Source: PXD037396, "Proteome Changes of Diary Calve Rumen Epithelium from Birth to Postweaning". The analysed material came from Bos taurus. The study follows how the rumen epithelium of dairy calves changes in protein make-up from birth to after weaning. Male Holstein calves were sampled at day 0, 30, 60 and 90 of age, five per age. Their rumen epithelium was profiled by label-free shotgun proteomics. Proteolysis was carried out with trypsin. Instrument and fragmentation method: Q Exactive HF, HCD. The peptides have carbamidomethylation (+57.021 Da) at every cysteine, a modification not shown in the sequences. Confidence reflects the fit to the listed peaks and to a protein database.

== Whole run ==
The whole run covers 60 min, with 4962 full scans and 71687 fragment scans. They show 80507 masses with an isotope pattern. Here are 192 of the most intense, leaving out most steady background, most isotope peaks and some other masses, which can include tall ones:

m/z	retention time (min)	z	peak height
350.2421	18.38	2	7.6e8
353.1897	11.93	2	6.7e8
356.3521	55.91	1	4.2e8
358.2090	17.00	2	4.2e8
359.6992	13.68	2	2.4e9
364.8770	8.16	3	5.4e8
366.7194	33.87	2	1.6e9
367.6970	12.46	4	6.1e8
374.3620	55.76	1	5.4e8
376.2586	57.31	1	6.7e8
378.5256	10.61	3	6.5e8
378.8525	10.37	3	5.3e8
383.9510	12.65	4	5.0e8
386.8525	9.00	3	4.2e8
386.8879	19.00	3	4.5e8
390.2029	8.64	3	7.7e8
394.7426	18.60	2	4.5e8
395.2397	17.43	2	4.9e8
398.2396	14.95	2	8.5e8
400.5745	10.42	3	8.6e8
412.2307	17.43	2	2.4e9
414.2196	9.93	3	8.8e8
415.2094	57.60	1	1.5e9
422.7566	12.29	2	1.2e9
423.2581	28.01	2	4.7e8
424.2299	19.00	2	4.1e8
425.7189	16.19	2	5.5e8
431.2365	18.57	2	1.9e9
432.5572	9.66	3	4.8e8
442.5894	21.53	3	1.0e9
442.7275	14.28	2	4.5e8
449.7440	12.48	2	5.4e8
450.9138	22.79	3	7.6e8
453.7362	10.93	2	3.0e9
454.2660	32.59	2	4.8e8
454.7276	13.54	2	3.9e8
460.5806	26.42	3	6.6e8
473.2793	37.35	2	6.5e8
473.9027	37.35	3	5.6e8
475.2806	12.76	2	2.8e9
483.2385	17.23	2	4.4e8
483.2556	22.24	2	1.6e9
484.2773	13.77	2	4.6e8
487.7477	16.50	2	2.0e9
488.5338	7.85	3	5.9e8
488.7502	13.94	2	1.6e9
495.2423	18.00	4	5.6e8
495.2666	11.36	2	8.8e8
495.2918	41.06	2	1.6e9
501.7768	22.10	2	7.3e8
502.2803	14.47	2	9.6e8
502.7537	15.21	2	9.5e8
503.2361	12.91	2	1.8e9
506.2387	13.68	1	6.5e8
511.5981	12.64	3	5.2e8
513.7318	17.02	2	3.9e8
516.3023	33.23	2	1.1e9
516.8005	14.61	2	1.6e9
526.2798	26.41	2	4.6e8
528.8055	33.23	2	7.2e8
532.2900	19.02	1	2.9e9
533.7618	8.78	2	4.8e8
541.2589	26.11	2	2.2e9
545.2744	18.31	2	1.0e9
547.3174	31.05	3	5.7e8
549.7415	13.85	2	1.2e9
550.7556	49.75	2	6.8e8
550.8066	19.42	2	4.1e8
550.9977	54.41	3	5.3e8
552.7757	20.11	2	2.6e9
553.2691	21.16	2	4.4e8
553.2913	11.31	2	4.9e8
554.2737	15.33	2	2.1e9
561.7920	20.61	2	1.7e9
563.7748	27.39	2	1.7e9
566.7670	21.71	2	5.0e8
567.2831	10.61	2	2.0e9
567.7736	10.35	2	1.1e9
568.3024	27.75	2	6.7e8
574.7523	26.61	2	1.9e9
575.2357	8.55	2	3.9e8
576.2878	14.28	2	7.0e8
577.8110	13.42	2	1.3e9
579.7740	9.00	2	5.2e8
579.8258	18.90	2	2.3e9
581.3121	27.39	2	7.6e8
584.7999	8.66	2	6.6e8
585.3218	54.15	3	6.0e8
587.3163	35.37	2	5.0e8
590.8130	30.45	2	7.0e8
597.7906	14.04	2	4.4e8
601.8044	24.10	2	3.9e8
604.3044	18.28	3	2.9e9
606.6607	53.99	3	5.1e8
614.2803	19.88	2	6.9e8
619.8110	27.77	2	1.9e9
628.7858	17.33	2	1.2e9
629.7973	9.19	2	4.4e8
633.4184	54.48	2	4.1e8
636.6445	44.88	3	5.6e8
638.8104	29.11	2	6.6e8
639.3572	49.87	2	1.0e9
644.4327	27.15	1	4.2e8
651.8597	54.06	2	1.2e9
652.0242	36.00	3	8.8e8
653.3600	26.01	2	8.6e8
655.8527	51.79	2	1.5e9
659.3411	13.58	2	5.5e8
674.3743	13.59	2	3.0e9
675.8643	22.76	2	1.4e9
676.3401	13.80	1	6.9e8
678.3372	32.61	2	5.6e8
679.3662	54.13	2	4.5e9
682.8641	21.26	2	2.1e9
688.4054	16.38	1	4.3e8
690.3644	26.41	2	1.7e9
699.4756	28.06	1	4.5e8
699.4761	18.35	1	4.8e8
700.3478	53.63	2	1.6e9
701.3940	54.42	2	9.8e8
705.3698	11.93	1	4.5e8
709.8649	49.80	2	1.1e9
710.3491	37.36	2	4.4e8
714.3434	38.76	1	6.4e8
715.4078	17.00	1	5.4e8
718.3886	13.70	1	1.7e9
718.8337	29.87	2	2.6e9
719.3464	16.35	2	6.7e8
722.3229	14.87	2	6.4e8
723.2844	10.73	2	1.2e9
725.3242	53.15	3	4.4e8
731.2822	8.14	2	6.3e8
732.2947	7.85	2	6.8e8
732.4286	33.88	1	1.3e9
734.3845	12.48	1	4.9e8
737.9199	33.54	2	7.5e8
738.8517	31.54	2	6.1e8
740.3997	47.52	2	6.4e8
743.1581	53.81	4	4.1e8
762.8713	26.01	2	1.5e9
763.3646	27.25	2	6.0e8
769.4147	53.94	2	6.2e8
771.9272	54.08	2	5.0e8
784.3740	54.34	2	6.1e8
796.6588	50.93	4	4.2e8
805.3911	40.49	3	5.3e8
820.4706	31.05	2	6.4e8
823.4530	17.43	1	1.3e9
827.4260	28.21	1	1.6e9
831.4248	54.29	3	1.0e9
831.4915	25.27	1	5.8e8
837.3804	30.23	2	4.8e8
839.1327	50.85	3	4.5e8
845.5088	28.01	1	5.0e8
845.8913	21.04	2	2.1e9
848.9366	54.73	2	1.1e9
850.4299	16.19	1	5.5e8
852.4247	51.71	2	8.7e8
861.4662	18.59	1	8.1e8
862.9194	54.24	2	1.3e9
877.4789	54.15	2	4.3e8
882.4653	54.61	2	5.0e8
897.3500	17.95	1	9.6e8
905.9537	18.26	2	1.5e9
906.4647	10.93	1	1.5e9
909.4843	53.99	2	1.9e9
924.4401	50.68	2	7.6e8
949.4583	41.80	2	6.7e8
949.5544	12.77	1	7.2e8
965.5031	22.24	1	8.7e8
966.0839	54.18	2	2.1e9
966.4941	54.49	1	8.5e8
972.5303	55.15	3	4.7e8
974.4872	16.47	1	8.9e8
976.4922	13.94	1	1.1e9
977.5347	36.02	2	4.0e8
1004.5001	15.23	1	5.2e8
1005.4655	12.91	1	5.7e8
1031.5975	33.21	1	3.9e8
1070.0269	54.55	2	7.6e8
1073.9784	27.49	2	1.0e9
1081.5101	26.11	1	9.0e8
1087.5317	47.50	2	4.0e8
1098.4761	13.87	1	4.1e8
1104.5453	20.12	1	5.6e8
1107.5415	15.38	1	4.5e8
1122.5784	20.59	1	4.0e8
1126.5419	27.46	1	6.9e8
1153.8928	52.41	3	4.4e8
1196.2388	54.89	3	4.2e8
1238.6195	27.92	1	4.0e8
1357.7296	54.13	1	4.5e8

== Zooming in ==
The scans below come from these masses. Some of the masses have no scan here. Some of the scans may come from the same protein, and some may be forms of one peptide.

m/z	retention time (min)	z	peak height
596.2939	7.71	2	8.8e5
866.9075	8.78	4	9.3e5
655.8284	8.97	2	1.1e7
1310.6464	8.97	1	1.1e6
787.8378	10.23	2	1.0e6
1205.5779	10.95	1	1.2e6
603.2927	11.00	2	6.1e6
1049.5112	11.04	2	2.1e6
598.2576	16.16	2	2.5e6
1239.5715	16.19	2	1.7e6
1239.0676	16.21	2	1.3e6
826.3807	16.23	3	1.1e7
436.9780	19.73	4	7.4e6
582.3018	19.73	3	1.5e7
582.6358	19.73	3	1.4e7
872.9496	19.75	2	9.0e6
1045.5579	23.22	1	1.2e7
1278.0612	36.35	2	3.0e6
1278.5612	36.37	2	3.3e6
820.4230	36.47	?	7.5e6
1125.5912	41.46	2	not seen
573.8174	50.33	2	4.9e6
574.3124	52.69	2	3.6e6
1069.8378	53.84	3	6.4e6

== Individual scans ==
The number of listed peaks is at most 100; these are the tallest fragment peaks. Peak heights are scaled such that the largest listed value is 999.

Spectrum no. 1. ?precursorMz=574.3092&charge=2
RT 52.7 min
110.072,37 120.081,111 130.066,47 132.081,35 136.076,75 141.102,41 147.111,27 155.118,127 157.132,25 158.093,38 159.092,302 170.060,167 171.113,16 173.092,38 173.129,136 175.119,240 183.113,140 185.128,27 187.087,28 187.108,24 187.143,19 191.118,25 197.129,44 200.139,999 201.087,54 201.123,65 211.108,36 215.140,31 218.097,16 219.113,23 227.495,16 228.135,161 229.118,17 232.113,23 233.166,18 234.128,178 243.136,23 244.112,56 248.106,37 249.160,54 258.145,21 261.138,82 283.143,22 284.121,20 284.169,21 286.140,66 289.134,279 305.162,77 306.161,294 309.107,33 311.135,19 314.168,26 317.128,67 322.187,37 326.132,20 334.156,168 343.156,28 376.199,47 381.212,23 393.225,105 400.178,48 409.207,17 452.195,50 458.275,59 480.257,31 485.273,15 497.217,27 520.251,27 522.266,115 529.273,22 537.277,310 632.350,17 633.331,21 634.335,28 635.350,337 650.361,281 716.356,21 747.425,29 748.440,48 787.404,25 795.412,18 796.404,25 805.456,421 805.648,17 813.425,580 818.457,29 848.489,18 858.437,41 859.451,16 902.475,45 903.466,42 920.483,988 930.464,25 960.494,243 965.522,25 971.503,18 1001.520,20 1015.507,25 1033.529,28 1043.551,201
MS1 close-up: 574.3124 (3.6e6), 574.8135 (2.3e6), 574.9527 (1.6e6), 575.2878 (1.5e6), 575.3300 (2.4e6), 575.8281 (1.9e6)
Possible peptides:
1. NIN(+0.98)GIIEAFR - 0.99
Protein: Cornulin (CRNN, A0A3Q1M0A1)
Interpreted peaks:
mz,ion
175.119,y1
322.187,y2
393.225,y3
522.266,y4
635.350,y5
748.440,y6
805.456,y7
920.483,y8
228.135,b2
400.178,b4
158.093,y1-NH3
305.162,y2-NH3
376.199,y3-NH3
902.475,y8-H2O
211.108,b2-NH3
326.132,b3-NH3
200.139,a2
171.113,internal GI
173.092,internal EA-CO
191.118,internal AF-CO
201.087,internal EA
201.123,internal IN(+0.98)-CO
215.140,internal IE-CO
219.113,internal AF
229.118,internal IN(+0.98)
243.136,internal IE
286.140,internal IN(+0.98)G
120.081,F immonium

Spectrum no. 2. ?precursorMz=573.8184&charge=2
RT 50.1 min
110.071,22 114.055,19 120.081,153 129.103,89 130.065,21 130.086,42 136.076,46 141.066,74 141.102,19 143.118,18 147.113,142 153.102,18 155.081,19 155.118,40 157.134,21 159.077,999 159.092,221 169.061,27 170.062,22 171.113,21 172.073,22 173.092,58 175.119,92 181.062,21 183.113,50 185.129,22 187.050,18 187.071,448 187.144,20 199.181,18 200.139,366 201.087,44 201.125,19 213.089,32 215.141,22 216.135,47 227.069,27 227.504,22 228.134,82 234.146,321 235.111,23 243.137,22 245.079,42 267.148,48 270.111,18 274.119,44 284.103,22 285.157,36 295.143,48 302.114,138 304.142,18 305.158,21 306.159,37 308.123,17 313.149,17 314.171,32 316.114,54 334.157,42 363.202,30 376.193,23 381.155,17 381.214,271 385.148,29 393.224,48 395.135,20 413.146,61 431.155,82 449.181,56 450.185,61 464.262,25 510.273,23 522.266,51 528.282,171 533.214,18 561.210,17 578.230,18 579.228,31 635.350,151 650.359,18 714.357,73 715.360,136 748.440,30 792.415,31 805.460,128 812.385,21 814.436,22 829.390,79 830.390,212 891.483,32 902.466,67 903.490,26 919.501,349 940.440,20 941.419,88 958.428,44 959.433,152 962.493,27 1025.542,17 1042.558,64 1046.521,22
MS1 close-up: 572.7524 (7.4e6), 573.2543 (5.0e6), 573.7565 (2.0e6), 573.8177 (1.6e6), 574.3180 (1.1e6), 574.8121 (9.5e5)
Compared with scan 1, this peptide measures about 0.98 Da lighter. Recurring here: scan 1's b2, y1, y3, y4, y5, y6 and y7. Shifted by that mass: scan 1's y8 to 919.501.
Possible peptides:
1. NINGIIEAFR - 0.99
Protein: Cornulin (CRNN, A0A3Q1M0A1)
Interpreted peaks:
mz,ion
175.119,y1
393.224,y3
522.266,y4
635.350,y5
748.440,y6
805.460,y7
919.501,y8
228.134,b2
305.158,y2-NH3
376.193,y3-NH3
902.466,y8-NH3
200.139,a2
285.157,internal ING
314.171,internal IEA
120.081,F immonium
Another precursor seems to contribute: DAEDWFFSK/2 at m/z 572.75, with y1 147.113, b2 187.071, y2 234.146, b3 316.114, y3 381.214, y4 528.282, y5 714.357, y6 829.390, y7 958.428

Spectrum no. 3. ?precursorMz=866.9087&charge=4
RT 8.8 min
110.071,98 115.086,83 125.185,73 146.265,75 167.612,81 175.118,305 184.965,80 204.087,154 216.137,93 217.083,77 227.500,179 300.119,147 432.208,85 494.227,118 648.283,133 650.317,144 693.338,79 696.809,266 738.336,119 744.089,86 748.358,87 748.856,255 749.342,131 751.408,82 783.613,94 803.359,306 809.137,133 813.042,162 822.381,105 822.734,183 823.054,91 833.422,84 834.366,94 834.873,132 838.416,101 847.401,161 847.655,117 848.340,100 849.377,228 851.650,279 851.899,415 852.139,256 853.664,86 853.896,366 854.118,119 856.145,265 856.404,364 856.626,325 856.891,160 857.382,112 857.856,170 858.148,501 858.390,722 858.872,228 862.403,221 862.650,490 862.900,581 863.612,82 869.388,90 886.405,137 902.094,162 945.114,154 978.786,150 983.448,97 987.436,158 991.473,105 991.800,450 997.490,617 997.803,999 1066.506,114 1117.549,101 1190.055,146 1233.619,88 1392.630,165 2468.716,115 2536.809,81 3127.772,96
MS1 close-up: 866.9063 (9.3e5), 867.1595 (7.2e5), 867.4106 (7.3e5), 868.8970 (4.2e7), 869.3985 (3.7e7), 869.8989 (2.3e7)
Possible peptides:
1. ESTRGTETHSQTAETRPQTQIHTHTTEQDR as its M+1 isotope - 0.35
2. ESTR(+0.98)GTETHSQTAETRPQTQIHTHTTEQDR - 0.15
3. ESTRGTETHSQ(+0.98)TAETRPQTQIHTHTTEQDR - 0.10
4. ESTRGTETHSQTAETRPQTQ(+0.98)IHTHTTEQDR - 0.10
Protein: Cornulin (CRNN, A0A3Q1M0A1), if the peptide is right
Interpreted peaks (best match):
mz,ion
175.118,y1
648.283,y5
749.342,y6
886.405,y7
987.436,y8
494.227,y8++
650.317,y16+++
693.338,y17+++
822.381,y21+++
217.083,b2
862.403,b8
869.388,y7-NH3
1066.506,y18-NH3++
300.119,b3-H2O
110.071,H immonium

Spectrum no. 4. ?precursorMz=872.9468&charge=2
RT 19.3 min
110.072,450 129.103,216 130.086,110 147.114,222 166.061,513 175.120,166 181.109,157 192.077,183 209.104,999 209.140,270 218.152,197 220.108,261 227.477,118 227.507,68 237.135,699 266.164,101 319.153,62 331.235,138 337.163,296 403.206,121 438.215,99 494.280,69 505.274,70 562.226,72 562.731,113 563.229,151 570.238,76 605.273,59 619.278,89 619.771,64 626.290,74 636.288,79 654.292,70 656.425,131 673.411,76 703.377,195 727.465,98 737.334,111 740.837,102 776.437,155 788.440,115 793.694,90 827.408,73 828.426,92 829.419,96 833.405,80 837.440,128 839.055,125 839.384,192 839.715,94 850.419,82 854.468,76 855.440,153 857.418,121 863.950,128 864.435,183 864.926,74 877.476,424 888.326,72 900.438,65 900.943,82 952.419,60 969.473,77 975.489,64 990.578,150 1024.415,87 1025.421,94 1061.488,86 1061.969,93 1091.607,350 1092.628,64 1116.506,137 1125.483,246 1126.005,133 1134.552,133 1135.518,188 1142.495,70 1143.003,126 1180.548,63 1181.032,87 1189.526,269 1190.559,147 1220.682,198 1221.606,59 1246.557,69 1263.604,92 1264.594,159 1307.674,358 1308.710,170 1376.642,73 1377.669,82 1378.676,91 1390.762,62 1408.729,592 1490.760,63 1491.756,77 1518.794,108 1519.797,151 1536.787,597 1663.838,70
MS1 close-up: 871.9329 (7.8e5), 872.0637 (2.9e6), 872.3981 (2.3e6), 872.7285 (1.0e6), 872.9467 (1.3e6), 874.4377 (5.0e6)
Possible peptides:
1. AHQTSETITGTITQTR - 0.99
Protein: Cornulin (CRNN, A0A3Q1M0A1)
Interpreted peaks:
mz,ion
175.120,y1
505.274,y4
776.437,y7
877.476,y8
1091.607,y10
1307.674,y12
1408.729,y13
1536.787,y14
837.440,y15++
209.104,b2
337.163,b3
438.215,b4
654.292,b6
969.473,b9
1518.794,y14-H2O
828.426,y15-H2O++
319.153,b3-H2O
737.334,b7-H2O
850.419,b8-H2O
952.419,b9-NH3
181.109,a2
626.290,a6
863.950,parent-H2O++
864.435,parent-NH3++
110.072,H immonium
1519.797,y14-H2O 13C

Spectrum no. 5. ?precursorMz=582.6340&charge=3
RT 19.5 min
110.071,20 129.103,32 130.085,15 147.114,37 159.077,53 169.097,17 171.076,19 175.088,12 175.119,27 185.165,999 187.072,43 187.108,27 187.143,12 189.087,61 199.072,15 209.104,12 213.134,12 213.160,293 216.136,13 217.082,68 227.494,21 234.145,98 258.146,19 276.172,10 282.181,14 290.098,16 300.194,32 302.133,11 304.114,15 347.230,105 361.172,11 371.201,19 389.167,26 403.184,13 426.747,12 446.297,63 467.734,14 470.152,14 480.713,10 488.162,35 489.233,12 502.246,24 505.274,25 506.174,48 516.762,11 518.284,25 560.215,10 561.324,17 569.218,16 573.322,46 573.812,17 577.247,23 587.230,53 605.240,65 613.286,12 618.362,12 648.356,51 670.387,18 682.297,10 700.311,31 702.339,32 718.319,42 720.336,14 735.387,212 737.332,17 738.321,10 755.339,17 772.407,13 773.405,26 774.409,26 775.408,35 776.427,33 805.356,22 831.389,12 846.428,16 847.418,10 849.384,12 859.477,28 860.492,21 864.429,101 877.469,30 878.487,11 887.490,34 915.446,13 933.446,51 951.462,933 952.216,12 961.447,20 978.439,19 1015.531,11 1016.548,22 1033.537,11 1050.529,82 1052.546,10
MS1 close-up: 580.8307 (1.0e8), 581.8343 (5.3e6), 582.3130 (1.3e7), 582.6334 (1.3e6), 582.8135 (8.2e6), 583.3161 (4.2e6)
Possible peptides:
1. AHQTSETITGTITQTR as its M+1 isotope - 0.99
Protein: Cornulin (CRNN, A0A3Q1M0A1)
Interpreted peaks:
mz,ion
175.119,y1
276.172,y2
505.274,y4
618.362,y5
776.427,y7
877.469,y8
209.104,b2
755.339,b7
859.477,y8-H2O
737.332,b7-H2O
951.462,b9-H2O
110.071,H immonium

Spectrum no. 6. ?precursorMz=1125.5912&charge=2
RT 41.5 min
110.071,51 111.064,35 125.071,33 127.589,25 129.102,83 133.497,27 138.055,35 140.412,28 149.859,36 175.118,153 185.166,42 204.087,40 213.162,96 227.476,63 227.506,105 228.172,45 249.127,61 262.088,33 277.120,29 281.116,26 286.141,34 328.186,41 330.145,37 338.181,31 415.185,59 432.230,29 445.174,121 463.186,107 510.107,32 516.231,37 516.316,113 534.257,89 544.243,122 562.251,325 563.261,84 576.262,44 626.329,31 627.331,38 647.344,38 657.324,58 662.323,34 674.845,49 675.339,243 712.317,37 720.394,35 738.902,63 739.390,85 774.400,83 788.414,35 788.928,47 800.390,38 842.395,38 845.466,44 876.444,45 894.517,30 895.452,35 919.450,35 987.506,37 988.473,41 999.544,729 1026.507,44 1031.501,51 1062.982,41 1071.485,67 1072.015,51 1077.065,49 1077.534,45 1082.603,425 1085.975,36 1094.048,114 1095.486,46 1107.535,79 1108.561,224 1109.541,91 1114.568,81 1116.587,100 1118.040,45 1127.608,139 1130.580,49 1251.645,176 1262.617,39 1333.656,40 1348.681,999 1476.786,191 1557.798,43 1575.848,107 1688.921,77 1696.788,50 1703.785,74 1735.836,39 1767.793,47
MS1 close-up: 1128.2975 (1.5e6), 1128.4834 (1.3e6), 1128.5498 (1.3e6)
Possible peptides:
1. EFADVIVKPHDPATVDEVLR - 0.99
Protein: Cornulin (CRNN, A0A3Q1M0A1)
Interpreted peaks:
mz,ion
175.118,y1
516.316,y4
1114.568,y10
1476.786,y13
738.902,y13++
1575.848,y14
788.414,y14++
1688.921,y15
894.517,y16++
277.120,b2
463.186,b4
562.251,b5
675.339,b6
774.400,b7
999.544,b9
1251.645,b11
626.329,b11++
1348.681,b12
674.845,b12++
330.145,b3-H2O
445.174,b4-H2O
544.243,b5-H2O
657.324,b6-H2O
249.127,a2
534.257,a5
647.344,a6
1116.587,parent-H2O++
185.166,internal VI-CO
213.162,internal VI
228.172,internal VK
286.141,internal ADV
328.186,internal DVI
110.071,H immonium

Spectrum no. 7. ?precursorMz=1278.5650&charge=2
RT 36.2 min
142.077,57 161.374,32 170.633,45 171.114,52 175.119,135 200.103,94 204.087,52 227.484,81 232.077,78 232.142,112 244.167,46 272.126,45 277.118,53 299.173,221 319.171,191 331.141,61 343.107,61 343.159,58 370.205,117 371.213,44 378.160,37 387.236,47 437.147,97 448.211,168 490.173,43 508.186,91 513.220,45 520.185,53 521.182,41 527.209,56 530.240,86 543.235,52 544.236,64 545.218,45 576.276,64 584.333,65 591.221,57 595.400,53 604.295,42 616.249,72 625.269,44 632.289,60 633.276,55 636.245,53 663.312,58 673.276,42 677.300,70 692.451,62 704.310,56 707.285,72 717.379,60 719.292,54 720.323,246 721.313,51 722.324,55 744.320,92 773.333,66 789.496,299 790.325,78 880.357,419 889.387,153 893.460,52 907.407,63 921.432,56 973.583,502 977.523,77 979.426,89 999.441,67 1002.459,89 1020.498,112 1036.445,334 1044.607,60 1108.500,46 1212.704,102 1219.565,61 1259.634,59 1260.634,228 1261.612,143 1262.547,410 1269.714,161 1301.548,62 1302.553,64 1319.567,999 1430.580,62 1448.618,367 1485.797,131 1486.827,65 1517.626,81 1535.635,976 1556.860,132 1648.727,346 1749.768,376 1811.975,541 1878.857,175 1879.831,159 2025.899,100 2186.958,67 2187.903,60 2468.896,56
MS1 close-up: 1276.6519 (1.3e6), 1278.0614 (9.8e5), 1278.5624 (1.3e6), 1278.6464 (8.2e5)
Possible peptides:
1. VAQACFETLSEGPEGVCGSQESGR as its M+1 isotope - 0.99
Protein: Cornulin (CRNN, A0A3Q1M0A1)
Interpreted peaks:
mz,ion
175.119,y1
232.142,y2
319.171,y3
448.211,y4
576.276,y5
663.312,y6
720.323,y7
880.357,y8
979.426,y9
1036.445,y10
1262.547,y12
1319.567,y13
1448.618,y14
1535.635,y15
1648.727,y16
1749.768,y17
2025.899,y19
171.114,b2
299.173,b3
370.205,b4
530.240,b5
677.300,b6
907.407,b8
1020.498,b9
1301.548,y13-H2O
1302.553,y13-NH3
1430.580,y14-H2O
1517.626,y15-H2O
513.220,b5-NH3
889.387,b8-H2O
1002.459,b9-H2O
200.103,internal AQ
232.077,internal AC
277.118,internal FE
437.147,internal CFE
508.186,internal ACFE

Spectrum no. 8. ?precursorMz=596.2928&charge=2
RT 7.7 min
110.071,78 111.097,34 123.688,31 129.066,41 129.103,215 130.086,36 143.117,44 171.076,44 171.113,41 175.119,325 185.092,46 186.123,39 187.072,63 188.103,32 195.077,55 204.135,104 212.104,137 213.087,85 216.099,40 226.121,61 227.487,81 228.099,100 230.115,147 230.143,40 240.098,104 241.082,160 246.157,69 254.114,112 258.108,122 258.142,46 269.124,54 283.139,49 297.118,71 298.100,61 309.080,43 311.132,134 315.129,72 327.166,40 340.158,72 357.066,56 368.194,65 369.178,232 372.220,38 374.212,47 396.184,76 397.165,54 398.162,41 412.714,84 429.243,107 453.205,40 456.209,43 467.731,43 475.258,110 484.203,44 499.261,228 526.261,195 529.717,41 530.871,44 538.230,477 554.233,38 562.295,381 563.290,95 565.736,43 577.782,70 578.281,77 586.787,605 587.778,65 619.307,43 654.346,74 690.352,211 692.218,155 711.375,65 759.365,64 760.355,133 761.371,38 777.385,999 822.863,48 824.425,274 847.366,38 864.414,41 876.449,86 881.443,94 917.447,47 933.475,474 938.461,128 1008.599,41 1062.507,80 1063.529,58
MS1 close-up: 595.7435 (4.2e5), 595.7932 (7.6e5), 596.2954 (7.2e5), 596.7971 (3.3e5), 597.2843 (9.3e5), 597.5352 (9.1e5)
Possible peptides:
1. QEGVSQSTQAR as its M+1 isotope - 0.99
Protein: Cornulin (CRNN, A0A3Q1M0A1)
Interpreted peaks:
mz,ion
175.119,y1
246.157,y2
374.212,y3
475.258,y4
562.295,y5
690.352,y6
777.385,y7
876.449,y8
933.475,y9
1062.507,y10
258.108,b2
315.129,b3
759.365,y7-H2O
760.355,y7-NH3
240.098,b2-H2O
241.082,b2-NH3
297.118,b3-H2O
298.100,b3-NH3
396.184,b4-H2O
397.165,b4-NH3
484.203,b5-NH3
230.115,a2
586.787,parent-H2O++
187.072,internal EG
188.103,internal SQ-CO
216.099,internal SQ

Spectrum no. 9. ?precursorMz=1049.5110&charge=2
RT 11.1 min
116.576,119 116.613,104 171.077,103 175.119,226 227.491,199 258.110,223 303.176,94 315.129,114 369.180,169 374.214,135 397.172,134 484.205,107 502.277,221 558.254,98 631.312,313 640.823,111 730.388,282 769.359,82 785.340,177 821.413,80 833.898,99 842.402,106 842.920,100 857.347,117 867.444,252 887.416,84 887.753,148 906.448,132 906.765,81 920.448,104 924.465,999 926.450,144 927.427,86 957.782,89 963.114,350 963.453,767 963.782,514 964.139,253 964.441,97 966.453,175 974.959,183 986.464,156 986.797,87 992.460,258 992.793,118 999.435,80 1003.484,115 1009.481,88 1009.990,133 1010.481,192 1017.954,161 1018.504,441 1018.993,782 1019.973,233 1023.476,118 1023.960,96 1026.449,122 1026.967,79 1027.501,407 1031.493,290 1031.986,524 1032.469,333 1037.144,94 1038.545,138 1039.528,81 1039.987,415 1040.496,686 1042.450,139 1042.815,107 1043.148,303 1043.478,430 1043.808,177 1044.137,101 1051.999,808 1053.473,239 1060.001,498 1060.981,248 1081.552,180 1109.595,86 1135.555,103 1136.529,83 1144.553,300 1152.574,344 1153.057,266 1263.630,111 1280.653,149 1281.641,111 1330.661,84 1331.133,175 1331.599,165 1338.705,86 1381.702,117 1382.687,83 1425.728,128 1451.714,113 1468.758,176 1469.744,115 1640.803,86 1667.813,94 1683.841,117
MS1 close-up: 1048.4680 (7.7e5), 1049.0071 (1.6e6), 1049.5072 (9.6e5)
Possible peptides:
1. QEGVSQSTQ(+0.98)ARGHVEQAQR as its M+1 isotope - 0.90
Protein: Cornulin (CRNN, A0A3Q1M0A1)
Interpreted peaks:
mz,ion
175.119,y1
303.176,y2
374.214,y3
502.277,y4
631.312,y5
730.388,y6
867.444,y7
924.465,y8
1280.653,y11
640.823,y11++
1381.702,y12
1683.841,y15
842.402,y15++
920.448,y17++
258.110,b2
315.129,b3
906.448,y8-H2O
1263.630,y11-NH3
1451.714,y13-NH3
833.898,y15-NH3++
397.172,b4-NH3
484.205,b5-NH3
999.435,b10-H2O
1039.987,parent-H2O++
1040.496,parent-NH3++

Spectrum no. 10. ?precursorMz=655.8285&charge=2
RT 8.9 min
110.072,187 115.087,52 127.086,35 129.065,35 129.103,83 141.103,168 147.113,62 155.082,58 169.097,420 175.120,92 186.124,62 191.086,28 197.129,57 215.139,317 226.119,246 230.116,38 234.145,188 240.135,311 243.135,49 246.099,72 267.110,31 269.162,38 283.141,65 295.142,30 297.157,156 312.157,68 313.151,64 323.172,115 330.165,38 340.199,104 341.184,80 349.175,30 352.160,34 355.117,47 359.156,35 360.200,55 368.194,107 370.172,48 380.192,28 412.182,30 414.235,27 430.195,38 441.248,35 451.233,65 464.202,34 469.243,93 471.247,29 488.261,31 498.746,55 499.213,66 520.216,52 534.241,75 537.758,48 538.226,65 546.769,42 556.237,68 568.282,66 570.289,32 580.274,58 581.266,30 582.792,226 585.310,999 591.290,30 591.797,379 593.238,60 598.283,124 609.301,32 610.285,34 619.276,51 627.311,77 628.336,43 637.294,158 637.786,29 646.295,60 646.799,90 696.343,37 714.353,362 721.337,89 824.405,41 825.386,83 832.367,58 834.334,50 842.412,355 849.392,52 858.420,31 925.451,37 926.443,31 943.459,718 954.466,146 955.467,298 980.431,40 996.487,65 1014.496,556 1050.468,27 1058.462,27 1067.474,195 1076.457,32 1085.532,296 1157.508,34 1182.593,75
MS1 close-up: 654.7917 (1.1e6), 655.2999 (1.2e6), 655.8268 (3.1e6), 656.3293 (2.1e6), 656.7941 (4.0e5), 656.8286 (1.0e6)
Possible peptides:
1. GAPAATQEPGAGQR - 0.99
Protein: Cornulin (CRNN, A0A3Q1M0A1)
Interpreted peaks:
mz,ion
175.120,y1
360.200,y3
488.261,y5
585.310,y6
714.353,y7
842.412,y8
943.459,y9
1014.496,y10
1085.532,y11
1182.593,y12
591.797,y12++
627.311,y13++
129.065,b2
226.119,b3
297.157,b4
368.194,b5
469.243,b6
568.282,y6-NH3
696.343,y7-H2O
824.405,y8-H2O
825.386,y8-NH3
925.451,y9-H2O
926.443,y9-NH3
996.487,y10-H2O
498.746,y10-H2O++
582.792,y12-H2O++
451.233,b6-H2O
580.274,b7-NH3
269.162,a4
340.199,a5
441.248,a6
127.086,internal PG-CO
141.103,internal AP-CO
155.082,internal PG
169.097,internal AP
230.116,internal TQ
240.135,internal APA
283.141,internal PGAG
341.184,internal PAAT
359.156,internal TQE
412.182,internal QEPG
430.195,internal ATQE
598.283,internal PAATQE
Another precursor seems to contribute: EISMQKEDDSK/2 at m/z 655.30, with y1 147.113, y2 234.145, b2 243.135, b3 330.165, y3 349.175, y4 464.202, y5 593.238, y6 721.337, y7 849.392, y8 980.431, y9 1067.474, b9 1076.457

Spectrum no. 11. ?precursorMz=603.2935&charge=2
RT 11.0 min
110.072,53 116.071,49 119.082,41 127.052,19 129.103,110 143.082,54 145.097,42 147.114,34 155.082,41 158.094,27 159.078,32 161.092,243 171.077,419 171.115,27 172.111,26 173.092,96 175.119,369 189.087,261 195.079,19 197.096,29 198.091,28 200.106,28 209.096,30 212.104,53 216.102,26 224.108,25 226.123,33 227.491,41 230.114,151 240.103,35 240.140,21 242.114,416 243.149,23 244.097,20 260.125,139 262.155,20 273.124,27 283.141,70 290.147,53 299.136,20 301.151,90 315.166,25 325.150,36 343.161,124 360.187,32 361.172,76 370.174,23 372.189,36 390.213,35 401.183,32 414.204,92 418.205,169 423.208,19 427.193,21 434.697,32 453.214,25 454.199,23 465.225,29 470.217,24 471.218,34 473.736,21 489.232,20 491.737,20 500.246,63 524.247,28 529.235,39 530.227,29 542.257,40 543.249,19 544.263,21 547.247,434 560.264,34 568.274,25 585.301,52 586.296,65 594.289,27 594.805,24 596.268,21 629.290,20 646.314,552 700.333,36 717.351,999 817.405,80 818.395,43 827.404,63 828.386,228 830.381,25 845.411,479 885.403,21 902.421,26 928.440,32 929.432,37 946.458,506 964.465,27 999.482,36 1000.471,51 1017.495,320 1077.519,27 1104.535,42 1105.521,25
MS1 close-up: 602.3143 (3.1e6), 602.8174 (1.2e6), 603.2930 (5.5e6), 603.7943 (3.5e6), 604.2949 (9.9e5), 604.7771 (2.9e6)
Possible peptides:
1. TSATQAVEQDR - 0.99
Protein: Cornulin (CRNN, A0A3Q1M0A1)
Interpreted peaks:
mz,ion
175.119,y1
290.147,y2
418.205,y3
547.247,y4
646.314,y5
717.351,y6
845.411,y7
423.208,y7++
946.458,y8
473.736,y8++
1017.495,y9
1104.535,y10
189.087,b2
260.125,b3
361.172,b4
489.232,b5
560.264,b6
158.094,y1-NH3
273.124,y2-NH3
401.183,y3-NH3
529.235,y4-H2O
530.227,y4-NH3
629.290,y5-NH3
700.333,y6-NH3
827.404,y7-H2O
828.386,y7-NH3
414.204,y7-H2O++
928.440,y8-H2O
929.432,y8-NH3
465.225,y8-NH3++
999.482,y9-H2O
1000.471,y9-NH3
500.246,y9-H2O++
171.077,b2-H2O
242.114,b3-H2O
343.161,b4-H2O
471.218,b5-H2O
542.257,b6-H2O
543.249,b6-NH3
161.092,a2
594.289,parent-H2O++
145.097,internal AT-CO
155.082,internal AT-H2O
159.078,internal SA
173.092,internal AT
212.104,internal TQ-H2O
230.114,internal TQ
283.141,internal ATQ-H2O
301.151,internal ATQ
372.189,internal ATQA

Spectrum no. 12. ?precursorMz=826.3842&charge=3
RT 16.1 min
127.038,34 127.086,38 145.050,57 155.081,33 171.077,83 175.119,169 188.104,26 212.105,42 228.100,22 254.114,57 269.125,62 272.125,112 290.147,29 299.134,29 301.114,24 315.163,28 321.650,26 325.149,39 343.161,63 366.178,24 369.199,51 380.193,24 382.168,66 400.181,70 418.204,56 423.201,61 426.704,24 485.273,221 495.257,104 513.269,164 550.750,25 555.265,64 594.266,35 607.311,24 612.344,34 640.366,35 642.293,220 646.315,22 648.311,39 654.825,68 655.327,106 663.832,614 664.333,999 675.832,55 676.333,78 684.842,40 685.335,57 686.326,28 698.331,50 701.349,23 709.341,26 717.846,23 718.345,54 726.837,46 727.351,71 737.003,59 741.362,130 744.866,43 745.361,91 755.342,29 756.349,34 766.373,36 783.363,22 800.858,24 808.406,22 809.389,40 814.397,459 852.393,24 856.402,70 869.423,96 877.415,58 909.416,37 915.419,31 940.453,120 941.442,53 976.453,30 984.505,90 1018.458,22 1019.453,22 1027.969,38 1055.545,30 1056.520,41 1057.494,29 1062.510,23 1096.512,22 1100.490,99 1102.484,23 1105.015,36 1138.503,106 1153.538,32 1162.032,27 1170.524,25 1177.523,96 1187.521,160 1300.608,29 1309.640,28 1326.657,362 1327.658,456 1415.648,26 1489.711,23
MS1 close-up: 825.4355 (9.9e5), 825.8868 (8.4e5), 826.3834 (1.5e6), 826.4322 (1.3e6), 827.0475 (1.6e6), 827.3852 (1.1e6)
Possible peptides:
1. GPGGPGPQTQGQDISCAQVSHQDR - 0.99
Protein: Cornulin (CRNN, A0A3Q1M0A1)
Interpreted peaks:
mz,ion
175.119,y1
290.147,y2
418.204,y3
555.265,y4
642.293,y5
321.650,y5++
741.362,y6
869.423,y7
940.453,y8
1100.490,y9
550.750,y9++
1187.521,y10
594.266,y10++
1300.608,y11
1415.648,y12
800.858,y14++
915.419,y16++
1027.969,y18++
1105.015,y20++
1162.032,y22++
155.081,b2
212.105,b3
269.125,b4
366.178,b5
423.201,b6
648.311,b8
877.415,b10
1062.510,b12
1177.523,b13
852.393,y7-NH3
426.704,y7-NH3++
1019.453,y18-NH3++
127.086,a2
301.114,internal GQD
380.193,internal PGPQ

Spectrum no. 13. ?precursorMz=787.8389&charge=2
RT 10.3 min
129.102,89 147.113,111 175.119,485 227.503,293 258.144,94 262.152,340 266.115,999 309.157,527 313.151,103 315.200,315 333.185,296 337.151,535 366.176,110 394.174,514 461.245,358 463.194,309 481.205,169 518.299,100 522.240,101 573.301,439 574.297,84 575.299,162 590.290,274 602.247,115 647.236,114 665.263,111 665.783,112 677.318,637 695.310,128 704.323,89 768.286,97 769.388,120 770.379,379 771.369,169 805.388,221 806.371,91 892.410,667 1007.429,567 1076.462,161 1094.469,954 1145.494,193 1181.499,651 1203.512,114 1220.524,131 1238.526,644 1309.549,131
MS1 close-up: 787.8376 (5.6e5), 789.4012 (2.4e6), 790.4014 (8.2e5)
Possible peptides:
1. (-17.03)-QGPAGSSDSQSEQASR - 0.99
Protein: Cornulin (CRNN, A0A3Q1M0A1)
Interpreted peaks:
mz,ion
175.119,y1
262.152,y2
333.185,y3
461.245,y4
590.290,y5
677.318,y6
805.388,y7
892.410,y8
1007.429,y9
1094.469,y10
1181.499,y11
1238.526,y12
1309.549,y13
266.115,b3
337.151,b4
394.174,b5
481.205,b6
1076.462,y10-H2O
1220.524,y12-H2O
695.310,y14-NH3++
463.194,b6-H2O
665.263,b8-H2O
309.157,a4
366.176,a5
313.151,internal PAGS

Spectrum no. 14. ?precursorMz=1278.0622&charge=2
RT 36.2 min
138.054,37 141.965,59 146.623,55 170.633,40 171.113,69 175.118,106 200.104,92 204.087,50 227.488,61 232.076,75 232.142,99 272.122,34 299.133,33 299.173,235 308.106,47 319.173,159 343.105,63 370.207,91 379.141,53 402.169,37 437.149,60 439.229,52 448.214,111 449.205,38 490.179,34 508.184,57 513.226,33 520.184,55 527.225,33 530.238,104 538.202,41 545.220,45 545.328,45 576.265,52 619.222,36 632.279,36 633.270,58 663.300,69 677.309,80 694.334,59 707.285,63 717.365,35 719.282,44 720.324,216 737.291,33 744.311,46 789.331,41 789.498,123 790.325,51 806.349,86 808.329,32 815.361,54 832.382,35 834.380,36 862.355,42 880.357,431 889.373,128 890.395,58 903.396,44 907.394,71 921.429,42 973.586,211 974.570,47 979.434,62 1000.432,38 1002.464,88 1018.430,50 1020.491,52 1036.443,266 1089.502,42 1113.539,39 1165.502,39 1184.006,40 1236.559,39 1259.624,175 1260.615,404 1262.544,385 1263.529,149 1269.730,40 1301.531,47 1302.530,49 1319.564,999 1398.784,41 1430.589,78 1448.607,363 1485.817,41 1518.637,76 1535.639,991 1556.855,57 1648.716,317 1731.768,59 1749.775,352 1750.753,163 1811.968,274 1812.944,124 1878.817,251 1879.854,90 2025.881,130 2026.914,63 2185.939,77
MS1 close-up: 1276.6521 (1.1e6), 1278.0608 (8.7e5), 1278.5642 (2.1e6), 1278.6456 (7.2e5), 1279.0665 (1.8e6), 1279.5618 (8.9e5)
Possible peptides:
1. VAQACFETLSEGPEGVCGSQESGR - 0.99
Protein: Cornulin (CRNN, A0A3Q1M0A1)
Interpreted peaks:
mz,ion
175.118,y1
232.142,y2
319.173,y3
448.214,y4
576.265,y5
663.300,y6
720.324,y7
880.357,y8
979.434,y9
1036.443,y10
1165.502,y11
1262.544,y12
1319.564,y13
1448.607,y14
1535.639,y15
1648.716,y16
1749.775,y17
1878.817,y18
2025.881,y19
2185.939,y20
171.113,b2
299.173,b3
370.207,b4
530.238,b5
677.309,b6
806.349,b7
907.394,b8
1020.491,b9
1236.559,b11
862.355,y8-H2O
1018.430,y10-H2O
1301.531,y13-H2O
1302.530,y13-NH3
1430.589,y14-H2O
1518.637,y15-NH3
1731.768,y17-H2O
1184.006,y22-H2O++
789.331,b7-NH3
889.373,b8-H2O
1002.464,b9-H2O
1089.502,b10-H2O
200.104,internal AQ
232.076,internal AC
308.106,internal CF
379.141,internal ACF
437.149,internal CFE
508.184,internal ACFE

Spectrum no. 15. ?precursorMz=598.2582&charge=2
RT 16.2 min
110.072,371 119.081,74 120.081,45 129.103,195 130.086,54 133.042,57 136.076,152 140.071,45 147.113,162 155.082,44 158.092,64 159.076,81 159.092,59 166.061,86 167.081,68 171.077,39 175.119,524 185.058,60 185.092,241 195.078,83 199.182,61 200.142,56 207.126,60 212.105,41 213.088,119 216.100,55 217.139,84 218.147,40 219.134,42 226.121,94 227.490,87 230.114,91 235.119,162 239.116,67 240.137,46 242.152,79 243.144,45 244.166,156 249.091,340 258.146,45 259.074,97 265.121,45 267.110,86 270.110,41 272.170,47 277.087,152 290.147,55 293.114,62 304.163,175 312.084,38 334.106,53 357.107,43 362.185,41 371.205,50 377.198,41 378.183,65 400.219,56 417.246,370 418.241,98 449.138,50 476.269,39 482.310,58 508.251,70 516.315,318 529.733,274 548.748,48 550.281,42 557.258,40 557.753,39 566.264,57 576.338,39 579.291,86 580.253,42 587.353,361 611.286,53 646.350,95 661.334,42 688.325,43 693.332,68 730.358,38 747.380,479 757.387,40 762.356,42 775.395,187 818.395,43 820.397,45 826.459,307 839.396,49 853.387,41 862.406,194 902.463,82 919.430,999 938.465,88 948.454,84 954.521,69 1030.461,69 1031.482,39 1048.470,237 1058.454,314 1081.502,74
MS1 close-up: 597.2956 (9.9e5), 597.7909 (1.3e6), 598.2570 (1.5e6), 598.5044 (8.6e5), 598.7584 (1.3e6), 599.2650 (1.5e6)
Possible peptides:
1. M(+15.99)EGDCAVLER - 0.99
Protein: Cornulin (CRNN, A0A3Q1M0A1)
Interpreted peaks:
mz,ion
175.119,y1
304.163,y2
417.246,y3
516.315,y4
587.353,y5
747.380,y6
862.406,y7
919.430,y8
1048.470,y9
277.087,b2
334.106,b3
449.138,b4
158.092,y1-NH3
400.219,y3-NH3
730.358,y6-NH3
1030.461,y9-H2O
213.088,b2-CH4SO
259.074,b2-H2O
270.110,b3-CH4SO
249.091,a2
133.042,C(cam) immonium

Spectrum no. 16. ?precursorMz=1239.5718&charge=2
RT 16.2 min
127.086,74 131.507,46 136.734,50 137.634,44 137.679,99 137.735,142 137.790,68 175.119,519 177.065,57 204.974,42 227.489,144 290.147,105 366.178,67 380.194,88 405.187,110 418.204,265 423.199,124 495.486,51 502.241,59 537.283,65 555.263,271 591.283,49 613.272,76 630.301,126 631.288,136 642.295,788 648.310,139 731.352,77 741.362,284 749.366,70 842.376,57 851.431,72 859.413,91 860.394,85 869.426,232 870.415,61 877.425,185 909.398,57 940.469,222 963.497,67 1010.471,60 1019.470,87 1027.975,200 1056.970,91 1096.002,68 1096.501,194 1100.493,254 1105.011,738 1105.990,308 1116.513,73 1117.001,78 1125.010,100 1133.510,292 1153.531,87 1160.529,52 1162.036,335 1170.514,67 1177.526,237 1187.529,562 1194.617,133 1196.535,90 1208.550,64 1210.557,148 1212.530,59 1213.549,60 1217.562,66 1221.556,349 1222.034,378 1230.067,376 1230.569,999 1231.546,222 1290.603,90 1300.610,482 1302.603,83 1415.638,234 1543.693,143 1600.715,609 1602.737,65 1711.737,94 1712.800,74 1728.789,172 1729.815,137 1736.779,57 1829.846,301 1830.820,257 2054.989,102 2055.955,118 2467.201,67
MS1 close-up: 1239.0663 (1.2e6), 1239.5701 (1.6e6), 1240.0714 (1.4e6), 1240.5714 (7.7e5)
Possible peptides:
1. GPGGPGPQTQGQDISCAQVSHQDR as its M+1 isotope - 0.99
Protein: Cornulin (CRNN, A0A3Q1M0A1)
Interpreted peaks:
mz,ion
175.119,y1
290.147,y2
418.204,y3
555.263,y4
642.295,y5
741.362,y6
869.426,y7
940.469,y8
1100.493,y9
1187.529,y10
1300.610,y11
1415.638,y12
1543.693,y13
1600.715,y14
1728.789,y15
1829.846,y16
1027.975,y18++
1105.011,y20++
1133.510,y21++
1162.036,y22++
1210.557,y23++
366.178,b5
423.199,b6
648.310,b8
749.366,b9
877.425,b10
1177.526,b13
1290.603,b14
1736.779,b18
1170.514,y10-NH3
1711.737,y15-NH3
1019.470,y18-NH3++
1096.002,y20-H2O++
1096.501,y20-NH3++
1125.010,y21-NH3++
1153.531,y22-NH3++
405.187,b6-H2O
502.241,b7-H2O
630.301,b8-H2O
631.288,b8-NH3
731.352,b9-H2O
859.413,b10-H2O
860.394,b10-NH3
127.086,a2
1230.067,parent-H2O++
1230.569,parent-NH3++
380.194,internal PGPQ

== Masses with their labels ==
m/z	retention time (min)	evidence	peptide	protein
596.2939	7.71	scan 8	QEGVSQSTQAR as its M+1 isotope	CRNN
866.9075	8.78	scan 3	ESTRGTETHSQTAETRPQTQIHTHTTEQDR as its M+1 isotope (only a guess)	CRNN, if the peptide is right
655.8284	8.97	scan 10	GAPAATQEPGAGQR	CRNN
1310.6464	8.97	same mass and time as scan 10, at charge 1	GAPAATQEPGAGQR	CRNN
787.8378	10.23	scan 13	(-17.03)-QGPAGSSDSQSEQASR	CRNN
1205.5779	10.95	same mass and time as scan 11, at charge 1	TSATQAVEQDR	CRNN
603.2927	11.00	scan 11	TSATQAVEQDR	CRNN
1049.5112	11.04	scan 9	QEGVSQSTQ(+0.98)ARGHVEQAQR as its M+1 isotope	CRNN
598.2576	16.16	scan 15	M(+15.99)EGDCAVLER	CRNN
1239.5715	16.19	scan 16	GPGGPGPQTQGQDISCAQVSHQDR as its M+1 isotope	CRNN
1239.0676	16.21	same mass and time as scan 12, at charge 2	GPGGPGPQTQGQDISCAQVSHQDR	CRNN
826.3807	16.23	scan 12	GPGGPGPQTQGQDISCAQVSHQDR	CRNN
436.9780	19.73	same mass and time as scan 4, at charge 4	AHQTSETITGTITQTR	CRNN
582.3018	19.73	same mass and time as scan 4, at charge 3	AHQTSETITGTITQTR	CRNN
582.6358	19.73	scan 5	AHQTSETITGTITQTR as its M+1 isotope	CRNN
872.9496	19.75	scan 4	AHQTSETITGTITQTR	CRNN
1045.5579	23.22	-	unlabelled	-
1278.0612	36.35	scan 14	VAQACFETLSEGPEGVCGSQESGR	CRNN
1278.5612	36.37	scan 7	VAQACFETLSEGPEGVCGSQESGR as its M+1 isotope	CRNN
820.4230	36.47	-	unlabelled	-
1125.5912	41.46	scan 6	EFADVIVKPHDPATVDEVLR	CRNN
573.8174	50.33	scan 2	NINGIIEAFR	CRNN
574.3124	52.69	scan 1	NIN(+0.98)GIIEAFR	CRNN
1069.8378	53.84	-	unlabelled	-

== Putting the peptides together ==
- Scans 1, 2, 4, 5, 6, 7, 8, 9, 10, 11, 12, 13, 14, 15 and 16: 11 peptides of Cornulin (CRNN, A0A3Q1M0A1). These scans cover residues 7-16, 21-30, 40-59, 81-118, 130-169, 176-194 and 220-246 of its 841 residues. Scan 3 may belong here too.